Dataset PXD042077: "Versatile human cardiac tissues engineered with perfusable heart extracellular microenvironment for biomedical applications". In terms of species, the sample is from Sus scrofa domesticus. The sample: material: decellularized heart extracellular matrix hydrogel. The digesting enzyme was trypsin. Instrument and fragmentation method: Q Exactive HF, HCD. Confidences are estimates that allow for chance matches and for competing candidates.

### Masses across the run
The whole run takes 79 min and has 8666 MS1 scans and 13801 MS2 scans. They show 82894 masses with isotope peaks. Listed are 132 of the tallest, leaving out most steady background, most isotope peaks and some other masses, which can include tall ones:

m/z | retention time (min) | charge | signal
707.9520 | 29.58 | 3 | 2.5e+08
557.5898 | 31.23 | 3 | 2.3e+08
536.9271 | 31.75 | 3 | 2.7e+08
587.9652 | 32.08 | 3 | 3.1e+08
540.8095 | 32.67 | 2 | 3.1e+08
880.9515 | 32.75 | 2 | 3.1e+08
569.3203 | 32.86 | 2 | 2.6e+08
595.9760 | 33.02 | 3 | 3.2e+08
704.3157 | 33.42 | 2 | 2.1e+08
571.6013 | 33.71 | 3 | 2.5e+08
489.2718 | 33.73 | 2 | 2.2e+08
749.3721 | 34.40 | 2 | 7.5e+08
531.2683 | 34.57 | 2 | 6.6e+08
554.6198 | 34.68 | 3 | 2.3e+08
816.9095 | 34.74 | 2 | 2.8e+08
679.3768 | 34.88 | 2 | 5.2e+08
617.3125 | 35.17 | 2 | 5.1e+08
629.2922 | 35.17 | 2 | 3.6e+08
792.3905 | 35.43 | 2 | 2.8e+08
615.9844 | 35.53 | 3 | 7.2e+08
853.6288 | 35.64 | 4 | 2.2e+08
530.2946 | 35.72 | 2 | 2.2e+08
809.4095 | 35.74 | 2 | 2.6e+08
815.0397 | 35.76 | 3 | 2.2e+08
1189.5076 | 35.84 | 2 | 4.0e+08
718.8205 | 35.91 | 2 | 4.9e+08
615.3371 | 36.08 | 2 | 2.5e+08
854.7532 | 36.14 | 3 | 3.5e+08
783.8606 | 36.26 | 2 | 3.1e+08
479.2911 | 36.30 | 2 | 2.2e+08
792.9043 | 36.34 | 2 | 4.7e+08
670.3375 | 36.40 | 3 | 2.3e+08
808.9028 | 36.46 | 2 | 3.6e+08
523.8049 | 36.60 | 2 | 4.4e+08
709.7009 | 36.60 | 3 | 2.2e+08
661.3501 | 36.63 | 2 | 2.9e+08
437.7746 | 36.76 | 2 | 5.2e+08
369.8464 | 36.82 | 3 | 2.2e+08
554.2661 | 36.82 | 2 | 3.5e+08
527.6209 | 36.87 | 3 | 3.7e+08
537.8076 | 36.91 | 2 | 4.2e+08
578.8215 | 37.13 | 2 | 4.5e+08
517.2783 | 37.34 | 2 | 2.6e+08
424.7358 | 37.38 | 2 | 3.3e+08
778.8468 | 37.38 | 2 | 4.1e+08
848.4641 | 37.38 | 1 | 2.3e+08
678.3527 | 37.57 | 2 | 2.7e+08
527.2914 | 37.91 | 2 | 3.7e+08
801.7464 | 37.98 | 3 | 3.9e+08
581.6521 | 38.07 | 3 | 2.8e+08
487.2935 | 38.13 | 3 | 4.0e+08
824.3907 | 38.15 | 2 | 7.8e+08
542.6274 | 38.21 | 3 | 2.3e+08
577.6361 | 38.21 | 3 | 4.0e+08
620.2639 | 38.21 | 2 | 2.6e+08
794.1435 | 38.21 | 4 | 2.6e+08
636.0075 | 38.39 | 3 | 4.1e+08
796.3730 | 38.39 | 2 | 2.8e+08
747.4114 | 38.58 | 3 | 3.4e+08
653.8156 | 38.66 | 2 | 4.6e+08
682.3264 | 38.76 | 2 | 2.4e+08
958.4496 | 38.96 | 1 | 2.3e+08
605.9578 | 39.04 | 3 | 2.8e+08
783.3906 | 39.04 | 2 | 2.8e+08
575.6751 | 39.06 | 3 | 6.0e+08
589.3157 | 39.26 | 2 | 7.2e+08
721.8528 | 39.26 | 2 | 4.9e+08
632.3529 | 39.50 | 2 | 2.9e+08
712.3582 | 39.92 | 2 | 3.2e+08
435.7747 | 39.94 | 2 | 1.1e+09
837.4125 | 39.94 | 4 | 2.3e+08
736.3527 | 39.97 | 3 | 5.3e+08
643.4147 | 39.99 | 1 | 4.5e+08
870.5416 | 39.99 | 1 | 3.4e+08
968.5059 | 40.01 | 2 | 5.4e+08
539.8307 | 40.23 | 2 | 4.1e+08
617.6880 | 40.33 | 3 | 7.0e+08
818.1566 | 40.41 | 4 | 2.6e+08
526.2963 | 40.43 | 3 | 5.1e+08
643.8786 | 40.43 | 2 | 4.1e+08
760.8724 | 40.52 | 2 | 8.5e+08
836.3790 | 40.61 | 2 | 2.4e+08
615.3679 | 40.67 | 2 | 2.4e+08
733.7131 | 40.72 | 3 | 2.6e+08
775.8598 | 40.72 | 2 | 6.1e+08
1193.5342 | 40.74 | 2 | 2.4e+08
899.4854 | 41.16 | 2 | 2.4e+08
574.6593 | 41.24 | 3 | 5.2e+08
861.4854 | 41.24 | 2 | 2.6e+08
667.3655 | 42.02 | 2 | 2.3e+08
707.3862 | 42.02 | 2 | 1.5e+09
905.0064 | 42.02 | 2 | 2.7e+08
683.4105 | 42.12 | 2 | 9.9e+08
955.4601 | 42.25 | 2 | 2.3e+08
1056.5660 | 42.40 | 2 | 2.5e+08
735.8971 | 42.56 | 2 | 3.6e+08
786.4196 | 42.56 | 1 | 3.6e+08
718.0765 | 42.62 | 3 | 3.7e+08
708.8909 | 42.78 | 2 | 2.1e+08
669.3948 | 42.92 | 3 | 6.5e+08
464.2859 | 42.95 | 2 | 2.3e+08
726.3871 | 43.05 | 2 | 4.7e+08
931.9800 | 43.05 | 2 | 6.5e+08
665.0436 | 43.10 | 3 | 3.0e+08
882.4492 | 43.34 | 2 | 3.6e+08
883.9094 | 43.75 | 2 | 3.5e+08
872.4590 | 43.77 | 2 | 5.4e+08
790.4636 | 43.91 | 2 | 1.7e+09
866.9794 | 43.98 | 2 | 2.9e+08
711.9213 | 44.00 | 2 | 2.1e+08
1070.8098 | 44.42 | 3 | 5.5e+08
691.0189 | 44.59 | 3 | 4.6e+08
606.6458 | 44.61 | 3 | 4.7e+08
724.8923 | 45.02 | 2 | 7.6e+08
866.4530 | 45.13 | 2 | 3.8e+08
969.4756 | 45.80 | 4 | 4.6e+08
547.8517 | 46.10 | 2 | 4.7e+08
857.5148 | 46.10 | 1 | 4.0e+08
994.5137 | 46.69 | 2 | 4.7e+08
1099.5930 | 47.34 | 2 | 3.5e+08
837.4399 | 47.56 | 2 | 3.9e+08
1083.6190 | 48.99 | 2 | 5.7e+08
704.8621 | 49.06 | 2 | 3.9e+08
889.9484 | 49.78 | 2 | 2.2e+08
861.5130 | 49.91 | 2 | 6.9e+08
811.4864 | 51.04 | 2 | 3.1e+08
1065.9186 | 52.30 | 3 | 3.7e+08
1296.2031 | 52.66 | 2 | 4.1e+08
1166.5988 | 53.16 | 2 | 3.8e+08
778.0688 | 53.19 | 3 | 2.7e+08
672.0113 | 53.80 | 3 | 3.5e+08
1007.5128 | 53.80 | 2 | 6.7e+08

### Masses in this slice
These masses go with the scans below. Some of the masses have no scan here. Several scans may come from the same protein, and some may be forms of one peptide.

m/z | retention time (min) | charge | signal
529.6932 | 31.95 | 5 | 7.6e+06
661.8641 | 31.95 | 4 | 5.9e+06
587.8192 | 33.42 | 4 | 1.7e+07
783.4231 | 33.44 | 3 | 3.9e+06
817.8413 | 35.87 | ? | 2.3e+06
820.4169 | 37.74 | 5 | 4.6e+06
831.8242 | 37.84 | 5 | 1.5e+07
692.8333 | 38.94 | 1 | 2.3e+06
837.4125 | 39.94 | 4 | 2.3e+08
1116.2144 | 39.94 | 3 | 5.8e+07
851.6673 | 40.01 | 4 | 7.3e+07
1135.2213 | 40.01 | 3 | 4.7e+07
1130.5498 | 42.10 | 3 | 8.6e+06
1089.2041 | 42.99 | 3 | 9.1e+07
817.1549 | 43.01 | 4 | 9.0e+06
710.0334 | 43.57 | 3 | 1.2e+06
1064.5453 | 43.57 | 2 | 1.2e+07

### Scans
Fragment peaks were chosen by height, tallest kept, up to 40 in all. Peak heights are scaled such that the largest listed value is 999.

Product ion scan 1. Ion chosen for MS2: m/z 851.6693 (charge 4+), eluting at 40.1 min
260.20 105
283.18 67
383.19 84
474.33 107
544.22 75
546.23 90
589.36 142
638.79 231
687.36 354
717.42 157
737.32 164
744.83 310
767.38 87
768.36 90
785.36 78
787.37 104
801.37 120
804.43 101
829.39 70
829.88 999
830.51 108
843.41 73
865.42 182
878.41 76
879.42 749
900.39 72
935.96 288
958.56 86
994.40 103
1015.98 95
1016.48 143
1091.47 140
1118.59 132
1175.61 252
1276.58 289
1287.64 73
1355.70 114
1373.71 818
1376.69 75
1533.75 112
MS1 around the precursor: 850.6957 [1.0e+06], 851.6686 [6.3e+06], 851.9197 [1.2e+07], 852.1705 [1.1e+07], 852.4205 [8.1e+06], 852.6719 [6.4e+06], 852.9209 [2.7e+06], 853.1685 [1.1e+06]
What each peak is: 260.20 y2 +LK, 474.33 y4 +TL, 589.36 y5 +D, 717.42 y6 +Q, 830.51 y7 +L, 958.56 y8 +Q, 1118.59 y9 +C(cam), 1175.61 y10 +G, 1373.71 y12 +PT, 687.36 y12^2+, 1533.75 y13 +C(cam), 767.38 y13^2+, 283.18 b2 +(cam)-KP, 1276.58 b12, 638.79 b12^2+, 744.83 b14^2+ +PD, 801.37 b15^2+ +L, 829.88 b16^2+ +G, 879.42 b17^2+ +V, 935.96 b18^2+ +L, 1015.98 b19^2+ +C(cam), 1355.70 y12-18, 383.19 internal PDLG, 544.22 internal PTGC(cam)Q, 1016.48 b19^2+ M+1
Peptide call: (cam)-KPPDAGGC(cam)LHADPDLGVLC(cam)PTGC(cam)QLQDTLLK - about even, 50%; KPPDAGGC(cam)LH(cam)ADPDLGVLC(cam)PTGC(cam)QLQDTLLK - less likely, 10%
Positional isomers that this scan does not fully resolve.
Protein: Fibrinogen beta chain (A0A480TMT6), if the peptide is right

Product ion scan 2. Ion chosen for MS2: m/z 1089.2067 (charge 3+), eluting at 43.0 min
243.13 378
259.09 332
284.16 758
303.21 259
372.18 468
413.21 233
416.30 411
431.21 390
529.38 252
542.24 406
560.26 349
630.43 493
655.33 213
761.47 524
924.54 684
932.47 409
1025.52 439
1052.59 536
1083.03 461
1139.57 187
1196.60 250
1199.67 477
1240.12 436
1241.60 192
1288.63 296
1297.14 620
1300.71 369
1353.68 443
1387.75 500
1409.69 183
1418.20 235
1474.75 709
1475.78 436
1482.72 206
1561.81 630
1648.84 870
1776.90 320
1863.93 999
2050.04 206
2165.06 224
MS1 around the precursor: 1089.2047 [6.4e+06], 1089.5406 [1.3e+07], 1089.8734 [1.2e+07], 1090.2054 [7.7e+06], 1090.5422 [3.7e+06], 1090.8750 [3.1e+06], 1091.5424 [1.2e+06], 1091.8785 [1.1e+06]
What each peak is: 303.21 y2 +KR, 416.30 y3 +L, 529.38 y4 +L, 630.43 y5 +T, 761.47 y6 +M, 924.54 y7 +Y, 1052.59 y8 +Q, 1199.67 y9 +F, 1300.71 y10 +T, 1387.75 y11 +S, 1561.81 y13 +SS, 1648.84 y14 +S, 1776.90 y15 +Q, 1863.93 y16 +S, 932.47 y16^2+, 2050.04 y18 +SV, 1025.52 y18^2+, 2165.06 y19 +D, 1083.03 y19^2+, 1139.57 y20^2+ +I, 1196.60 y21^2+ +N, 1240.12 y22^2+ +S, 1297.14 y23^2+ +N, 1353.68 y24^2+ +L, 1418.20 y25^2+ +E, 1482.72 y26^2+ +E, 431.21 b4, 560.26 b5 +E, 1288.63 y23-17^2+, 1409.69 y25-17^2+, 284.16 b3-18, 413.21 b4-18, 542.24 b5-18, 655.33 b6-18, 243.13 internal IE, 259.09 internal EE, 372.18 internal IEE
Peptide call: TSIEELNSNIDSVSQSSSSTFQYMTLLKR - almost certain, 99%
Protein: Fibrinogen beta chain (A0A480TMT6)

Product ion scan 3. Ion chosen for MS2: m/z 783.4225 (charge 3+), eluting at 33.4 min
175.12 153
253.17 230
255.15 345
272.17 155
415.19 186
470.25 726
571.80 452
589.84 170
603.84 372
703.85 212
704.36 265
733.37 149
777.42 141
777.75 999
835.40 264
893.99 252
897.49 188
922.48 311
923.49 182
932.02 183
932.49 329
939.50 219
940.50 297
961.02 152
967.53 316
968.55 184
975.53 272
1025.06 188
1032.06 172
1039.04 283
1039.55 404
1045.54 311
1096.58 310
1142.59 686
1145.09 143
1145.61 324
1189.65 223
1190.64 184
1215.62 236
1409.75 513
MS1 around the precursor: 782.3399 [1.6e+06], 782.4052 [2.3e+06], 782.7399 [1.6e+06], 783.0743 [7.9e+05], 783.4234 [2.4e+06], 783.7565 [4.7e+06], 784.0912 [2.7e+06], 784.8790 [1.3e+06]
What each peak is: 175.12 y1 +R, 272.17 y2 +P, 835.40 y8, 1045.54 y10 +PI, 1142.59 y11 +P, 571.80 y11^2+, 1409.75 y14 +PVA, 932.02 y18^2+, 967.53 y19^2+ +A, 1032.06 y20^2+ +E, 1096.58 y21^2+ +E, 415.19 b3 +REE, 939.50 b8, 470.25 b8^2+, 603.84 b11^2+ +PVA, 1039.04 b20^2+, 255.15 y2-17, 923.49 y18-17^2+, 922.48 b8-17, 777.42 precursor-18^3+, 777.75 precursor-17^3+, 1039.55 b20^2+ M+1
Peptide call: REEAPSLRPVAPPISAGGYQPR - highly likely, 90%
Protein: Fibrinogen beta chain (A0A480TMT6)

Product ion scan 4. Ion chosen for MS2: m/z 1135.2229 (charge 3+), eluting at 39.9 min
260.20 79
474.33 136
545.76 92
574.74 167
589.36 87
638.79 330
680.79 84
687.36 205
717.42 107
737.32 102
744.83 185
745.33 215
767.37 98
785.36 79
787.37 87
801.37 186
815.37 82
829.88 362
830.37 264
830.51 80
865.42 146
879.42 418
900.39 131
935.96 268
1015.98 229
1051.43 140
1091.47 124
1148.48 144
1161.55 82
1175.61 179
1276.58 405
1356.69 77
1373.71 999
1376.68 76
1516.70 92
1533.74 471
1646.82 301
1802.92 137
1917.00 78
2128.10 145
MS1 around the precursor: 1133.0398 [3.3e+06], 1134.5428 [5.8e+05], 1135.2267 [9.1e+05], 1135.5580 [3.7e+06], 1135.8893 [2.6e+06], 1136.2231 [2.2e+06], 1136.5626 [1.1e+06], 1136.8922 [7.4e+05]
What each peak is: 260.20 y2 +LK, 474.33 y4 +TL, 589.36 y5 +D, 717.42 y6 +Q, 1175.61 y10, 1373.71 y12 +PT, 687.36 y12^2+, 1533.74 y13 +C(cam), 767.37 y13^2+, 1646.82 y14 +L, 1802.92 y16 +GV, 2128.10 y19 +PDL, 545.76 b10^2+, 1161.55 b11 +A, 1276.58 b12 +D, 638.79 b12^2+, 744.83 b14^2+ +PD, 801.37 b15^2+ +L, 829.88 b16^2+ +G, 879.42 b17^2+ +V, 935.96 b18^2+ +L, 1015.98 b19^2+ +C(cam), 1356.69 y12-17, 1516.70 y13-17, 745.33 b14^2+ M+1
Peptide call: (cam)-KPPDAGGC(cam)LHADPDLGVLC(cam)PTGC(cam)QLQDTLLK - more likely than not, 65%
Protein: Fibrinogen beta chain (A0A480TMT6), if the peptide is right

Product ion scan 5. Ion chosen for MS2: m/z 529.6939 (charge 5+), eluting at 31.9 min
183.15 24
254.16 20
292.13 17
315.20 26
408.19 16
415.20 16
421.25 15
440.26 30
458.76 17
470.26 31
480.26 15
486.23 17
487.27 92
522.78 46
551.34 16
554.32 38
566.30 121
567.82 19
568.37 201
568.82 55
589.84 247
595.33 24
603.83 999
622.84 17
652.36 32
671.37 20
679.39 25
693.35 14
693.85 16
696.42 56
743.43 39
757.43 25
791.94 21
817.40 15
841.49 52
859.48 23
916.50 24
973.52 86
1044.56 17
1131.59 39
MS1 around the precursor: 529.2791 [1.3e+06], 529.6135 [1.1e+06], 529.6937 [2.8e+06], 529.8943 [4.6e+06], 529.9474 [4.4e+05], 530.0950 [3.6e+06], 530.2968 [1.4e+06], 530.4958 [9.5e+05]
Relative to scan 3, this peptide measures about 296.19 Da heavier. Shared peaks include that scan's b3, b8^2+ and b11^2+. Shifted by that mass: that scan's y8 to 1131.59 (y11 here).
What each peak is: 315.20 y3 +PAK, 696.42 y6 +QPR, 859.48 y7 +Y, 916.50 y8 +G, 458.76 y8^2+, 973.52 y9 +G, 487.27 y9^2+, 1044.56 y10 +A, 522.78 y10^2+, 1131.59 y11 +S, 566.30 y11^2+, 622.84 y12^2+ +I, 671.37 y13^2+ +P, 480.26 y14^3+ +P, 415.20 b3 +REE, 486.23 b4 +A, 470.26 b8^2+, 603.83 b11^2+ +PVA, 652.36 b12^2+ +P, 757.43 b14^2+ +PI, 551.34 y5-17, 679.39 y6-17, 595.33 b11-17^2+, 791.94 b15-18^2+, 254.16 internal RP, 292.13 internal YQ
Peptide call: REEAPSLRPVAPPISAGGYQPRPAK - almost certain, 99%
Protein: Fibrinogen beta chain (A0A480TMT6)

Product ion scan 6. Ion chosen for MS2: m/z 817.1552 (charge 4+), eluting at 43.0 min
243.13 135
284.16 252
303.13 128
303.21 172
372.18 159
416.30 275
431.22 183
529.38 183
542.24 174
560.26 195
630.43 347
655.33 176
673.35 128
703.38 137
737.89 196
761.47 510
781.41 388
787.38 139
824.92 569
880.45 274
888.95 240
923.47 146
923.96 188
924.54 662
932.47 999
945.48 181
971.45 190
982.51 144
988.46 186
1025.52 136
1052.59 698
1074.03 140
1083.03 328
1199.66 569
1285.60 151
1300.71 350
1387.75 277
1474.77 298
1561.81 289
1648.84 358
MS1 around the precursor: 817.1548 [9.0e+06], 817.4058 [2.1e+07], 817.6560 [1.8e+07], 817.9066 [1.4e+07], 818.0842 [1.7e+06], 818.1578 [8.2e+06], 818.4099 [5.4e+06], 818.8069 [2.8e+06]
Same neutral mass as scan 2, at another charge and at about the same time. Shared peaks include scan 2's y9, y10, y11, y13, y14, y16^2+, y18^2+ and y19^2+.
What each peak is: 303.21 y2 +KR, 416.30 y3 +L, 529.38 y4 +L, 630.43 y5 +T, 761.47 y6 +M, 924.54 y7 +Y, 1052.59 y8 +Q, 1199.66 y9 +F, 1300.71 y10 +T, 1387.75 y11 +S, 1474.77 y12 +S, 737.89 y12^2+, 1561.81 y13 +S, 781.41 y13^2+, 1648.84 y14 +S, 824.92 y14^2+, 888.95 y15^2+ +Q, 932.47 y16^2+ +S, 1025.52 y18^2+ +SV, 1083.03 y19^2+ +D, 431.22 b4, 560.26 b5 +E, 673.35 b6 +L, 787.38 b7 +N, 988.46 b9 +SN, 880.45 y15-17^2+, 923.47 y16-18^2+, 923.96 y16-17^2+, 1074.03 y19-18^2+, 284.16 b3-18, 542.24 b5-18, 655.33 b6-18, 971.45 b9-17, 1285.60 b12-18, 243.13 internal IE, 303.13 internal SQS
Peptide call: TSIEELNSNIDSVSQSSSSTFQYMTLLKR - almost certain, 99%
Protein: Fibrinogen beta chain (A0A480TMT6)

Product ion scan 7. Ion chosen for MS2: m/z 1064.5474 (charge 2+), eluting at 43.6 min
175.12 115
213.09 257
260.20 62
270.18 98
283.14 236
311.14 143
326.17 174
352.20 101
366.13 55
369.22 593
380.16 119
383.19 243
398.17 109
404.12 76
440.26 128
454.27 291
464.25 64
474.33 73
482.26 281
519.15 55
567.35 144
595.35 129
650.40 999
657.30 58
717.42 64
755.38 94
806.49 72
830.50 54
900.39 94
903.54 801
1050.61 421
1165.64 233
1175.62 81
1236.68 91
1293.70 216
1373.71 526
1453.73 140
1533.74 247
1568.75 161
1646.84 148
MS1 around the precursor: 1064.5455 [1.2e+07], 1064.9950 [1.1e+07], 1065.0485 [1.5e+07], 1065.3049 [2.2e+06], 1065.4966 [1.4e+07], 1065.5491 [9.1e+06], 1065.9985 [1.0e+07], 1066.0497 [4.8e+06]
What each peak is: 260.20 y2 +LK, 474.33 y4 +TL, 717.42 y6 +QD, 830.50 y7 +L, 1175.62 y10 +GC(cam)Q, 1373.71 y12 +PT, 1533.74 y13 +C(cam), 1646.84 y14 +L, 213.09 b2 +PD, 326.17 b3 +L, 383.19 b4 +G, 482.26 b5 +V, 595.35 b6 +L, 755.38 b7 +C(cam), 464.25 b5-18, 454.27 a5, 567.35 a6, 270.18 internal LGV, 657.30 internal PTGC(cam)QL
Peptide call: PDLGVLC(cam)PTGC(cam)QLQDTLLK - almost certain, 99%
Protein: Fibrinogen beta chain (A0A480TMT6)

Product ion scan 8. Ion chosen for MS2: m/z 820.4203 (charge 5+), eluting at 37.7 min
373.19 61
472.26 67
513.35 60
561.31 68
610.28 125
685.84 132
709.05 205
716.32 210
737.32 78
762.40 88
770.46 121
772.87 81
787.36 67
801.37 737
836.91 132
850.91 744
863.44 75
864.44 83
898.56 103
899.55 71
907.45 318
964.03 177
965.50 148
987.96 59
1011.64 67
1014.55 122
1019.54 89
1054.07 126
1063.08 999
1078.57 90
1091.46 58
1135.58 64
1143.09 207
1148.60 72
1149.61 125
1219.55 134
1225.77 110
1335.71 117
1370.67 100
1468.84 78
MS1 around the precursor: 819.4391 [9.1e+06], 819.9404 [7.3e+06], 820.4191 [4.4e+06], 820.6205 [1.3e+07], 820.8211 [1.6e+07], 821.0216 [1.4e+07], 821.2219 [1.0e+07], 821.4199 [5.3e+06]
What each peak is: 513.35 y4, 770.46 y6 +QE, 898.56 y7 +K, 1011.64 y8 +L, 1225.77 y10 +TL, 1468.84 y12 +QD, 964.03 y16^2+, 1014.55 y17^2+ +T, 1063.08 y18^2+ +P, 709.05 y18^3+, 1143.09 y19^2+ +C(cam), 762.40 y19^3+, 1219.55 b12, 610.28 b12^2+, 716.32 b14^2+ +PD, 772.87 b15^2+ +L, 801.37 b16^2+ +G, 850.91 b17^2+ +V, 907.45 b18^2+ +L, 1054.07 y18-18^2+
Peptide call: KPPDAGGC(cam)LHADPDLGVLC(cam)PTGC(cam)QLQDTLLKQERPIK - highly likely, 90%
Protein: Fibrinogen beta chain (A0A480TMT6)

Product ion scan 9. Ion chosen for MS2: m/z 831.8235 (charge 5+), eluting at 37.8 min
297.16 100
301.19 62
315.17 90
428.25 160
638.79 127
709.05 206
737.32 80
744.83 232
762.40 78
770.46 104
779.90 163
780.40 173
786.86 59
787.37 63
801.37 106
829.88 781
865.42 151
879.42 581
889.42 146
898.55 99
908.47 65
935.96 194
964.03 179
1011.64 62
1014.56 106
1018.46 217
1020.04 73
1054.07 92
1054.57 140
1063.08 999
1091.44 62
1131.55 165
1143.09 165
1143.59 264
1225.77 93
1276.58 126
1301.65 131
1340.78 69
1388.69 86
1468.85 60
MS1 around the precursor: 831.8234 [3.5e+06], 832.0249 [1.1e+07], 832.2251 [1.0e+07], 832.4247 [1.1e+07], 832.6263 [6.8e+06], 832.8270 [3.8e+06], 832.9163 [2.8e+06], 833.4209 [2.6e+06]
What each peak is: 770.46 y6, 898.55 y7 +K, 1011.64 y8 +L, 1225.77 y10 +TL, 1340.78 y11 +D, 1468.85 y12 +Q, 964.03 y16^2+, 1014.56 y17^2+ +T, 1063.08 y18^2+ +P, 709.05 y18^3+, 1143.09 y19^2+ +C(cam), 762.40 y19^3+, 1276.58 b12, 638.79 b12^2+, 744.83 b14^2+ +PD, 801.37 b15^2+ +L, 829.88 b16^2+ +G, 879.42 b17^2+ +V, 935.96 b18^2+ +L, 1054.07 y18-18^2+, 1054.57 y18-17^2+, 1143.59 y19^2+ M+1
Peptide call: (cam)-KPPDAGGC(cam)LHADPDLGVLC(cam)PTGC(cam)QLQDTLLKQERPIK - less likely, 25%; KPPDAGGC(cam)LH(cam)ADPDLGVLC(cam)PTGC(cam)QLQDTLLKQERPIK - less likely, 10%
Positional isomers that this scan does not fully resolve.
Protein: Fibrinogen beta chain (A0A480TMT6), if the peptide is right

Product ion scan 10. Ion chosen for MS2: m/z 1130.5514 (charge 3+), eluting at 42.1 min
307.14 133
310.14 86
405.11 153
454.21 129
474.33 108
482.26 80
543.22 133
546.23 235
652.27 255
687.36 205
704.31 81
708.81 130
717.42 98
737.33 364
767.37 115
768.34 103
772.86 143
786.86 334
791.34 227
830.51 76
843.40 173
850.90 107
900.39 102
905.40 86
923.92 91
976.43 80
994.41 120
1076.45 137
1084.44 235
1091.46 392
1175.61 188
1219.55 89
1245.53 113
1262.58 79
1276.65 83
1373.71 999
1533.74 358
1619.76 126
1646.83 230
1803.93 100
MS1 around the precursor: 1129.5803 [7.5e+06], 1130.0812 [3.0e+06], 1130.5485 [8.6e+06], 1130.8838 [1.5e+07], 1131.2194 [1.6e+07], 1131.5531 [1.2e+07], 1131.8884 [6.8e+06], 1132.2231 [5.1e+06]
What each peak is: no ion series assigned
Peptide call: none found

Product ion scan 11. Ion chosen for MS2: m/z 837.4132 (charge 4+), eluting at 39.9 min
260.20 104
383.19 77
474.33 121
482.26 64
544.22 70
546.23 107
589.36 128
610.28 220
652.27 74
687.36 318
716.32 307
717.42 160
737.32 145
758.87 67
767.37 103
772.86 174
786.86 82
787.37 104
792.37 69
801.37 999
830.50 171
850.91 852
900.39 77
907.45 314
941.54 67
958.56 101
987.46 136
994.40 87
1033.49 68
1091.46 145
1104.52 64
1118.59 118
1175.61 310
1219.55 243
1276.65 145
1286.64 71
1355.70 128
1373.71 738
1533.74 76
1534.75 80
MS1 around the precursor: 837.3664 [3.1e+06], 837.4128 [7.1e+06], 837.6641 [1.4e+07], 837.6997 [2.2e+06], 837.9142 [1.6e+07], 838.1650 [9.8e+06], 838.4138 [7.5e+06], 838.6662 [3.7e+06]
Relative to scan 8, the neutral mass is about 751.44 Da lighter. Recurring here: that scan's b12, b12^2+, b14^2+, b15^2+, b16^2+, b17^2+ and b18^2+. Moved by the same mass, divided by the ion's charge: scan 8's y8 to 260.20 (y2 here), y10 to 474.33 (y4 here), y12 to 717.42 (y6 here), y18^2+ to 687.36 (y12^2+ here), y19^2+ to 767.37 (y13^2+ here).
What each peak is: 260.20 y2 +LK, 474.33 y4 +TL, 589.36 y5 +D, 717.42 y6 +Q, 830.50 y7 +L, 958.56 y8 +Q, 1118.59 y9 +C(cam), 1175.61 y10 +G, 1276.65 y11 +T, 1373.71 y12 +P, 687.36 y12^2+, 1533.74 y13 +C(cam), 767.37 y13^2+, 1033.49 b10, 1104.52 b11 +A, 1219.55 b12 +D, 610.28 b12^2+, 716.32 b14^2+ +PD, 772.86 b15^2+ +L, 801.37 b16^2+ +G, 850.91 b17^2+ +V, 907.45 b18^2+ +L, 987.46 b19^2+ +C(cam), 1355.70 y12-18, 758.87 y13-17^2+, 792.37 b16-18^2+, 383.19 internal PDLG, 482.26 internal PDLGV, 544.22 internal PTGC(cam)Q, 1534.75 y13 M+1
Peptide call: KPPDAGGC(cam)LHADPDLGVLC(cam)PTGC(cam)QLQDTLLK - almost certain, 99%
Protein: Fibrinogen beta chain (A0A480TMT6)

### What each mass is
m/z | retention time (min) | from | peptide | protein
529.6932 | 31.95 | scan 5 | REEAPSLRPVAPPISAGGYQPRPAK | Fibrinogen beta chain (A0A480TMT6)
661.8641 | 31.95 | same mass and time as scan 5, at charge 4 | REEAPSLRPVAPPISAGGYQPRPAK | Fibrinogen beta chain (A0A480TMT6)
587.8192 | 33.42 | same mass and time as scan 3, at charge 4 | REEAPSLRPVAPPISAGGYQPR | Fibrinogen beta chain (A0A480TMT6)
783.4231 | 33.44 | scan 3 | REEAPSLRPVAPPISAGGYQPR | Fibrinogen beta chain (A0A480TMT6)
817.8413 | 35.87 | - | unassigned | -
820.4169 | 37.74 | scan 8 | KPPDAGGC(cam)LHADPDLGVLC(cam)PTGC(cam)QLQDTLLKQERPIK | Fibrinogen beta chain (A0A480TMT6)
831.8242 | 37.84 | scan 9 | (cam)-KPPDAGGC(cam)LHADPDLGVLC(cam)PTGC(cam)QLQDTLLKQERPIK (only a guess) | Fibrinogen beta chain (A0A480TMT6), if the peptide is right
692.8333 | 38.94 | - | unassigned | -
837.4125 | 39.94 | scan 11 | KPPDAGGC(cam)LHADPDLGVLC(cam)PTGC(cam)QLQDTLLK | Fibrinogen beta chain (A0A480TMT6)
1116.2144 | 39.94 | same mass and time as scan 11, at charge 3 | KPPDAGGC(cam)LHADPDLGVLC(cam)PTGC(cam)QLQDTLLK | Fibrinogen beta chain (A0A480TMT6)
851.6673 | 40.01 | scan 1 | (cam)-KPPDAGGC(cam)LHADPDLGVLC(cam)PTGC(cam)QLQDTLLK (uncertain) | Fibrinogen beta chain (A0A480TMT6), if the peptide is right
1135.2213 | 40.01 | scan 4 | (cam)-KPPDAGGC(cam)LHADPDLGVLC(cam)PTGC(cam)QLQDTLLK (uncertain) | Fibrinogen beta chain (A0A480TMT6), if the peptide is right
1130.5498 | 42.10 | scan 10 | unassigned | -
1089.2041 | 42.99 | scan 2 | TSIEELNSNIDSVSQSSSSTFQYMTLLKR | Fibrinogen beta chain (A0A480TMT6)
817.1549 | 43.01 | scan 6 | TSIEELNSNIDSVSQSSSSTFQYMTLLKR | Fibrinogen beta chain (A0A480TMT6)
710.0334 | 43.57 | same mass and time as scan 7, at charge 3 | PDLGVLC(cam)PTGC(cam)QLQDTLLK | Fibrinogen beta chain (A0A480TMT6)
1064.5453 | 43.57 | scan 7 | PDLGVLC(cam)PTGC(cam)QLQDTLLK | Fibrinogen beta chain (A0A480TMT6)

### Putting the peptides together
- Scans 2, 3, 5, 6, 7, 8 and 11: 6 peptides of Fibrinogen beta chain (A0A480TMT6). These scans cover residues 57-81 and 92-157 of its 495 residues. Scans 1, 4 and 9 may belong here too.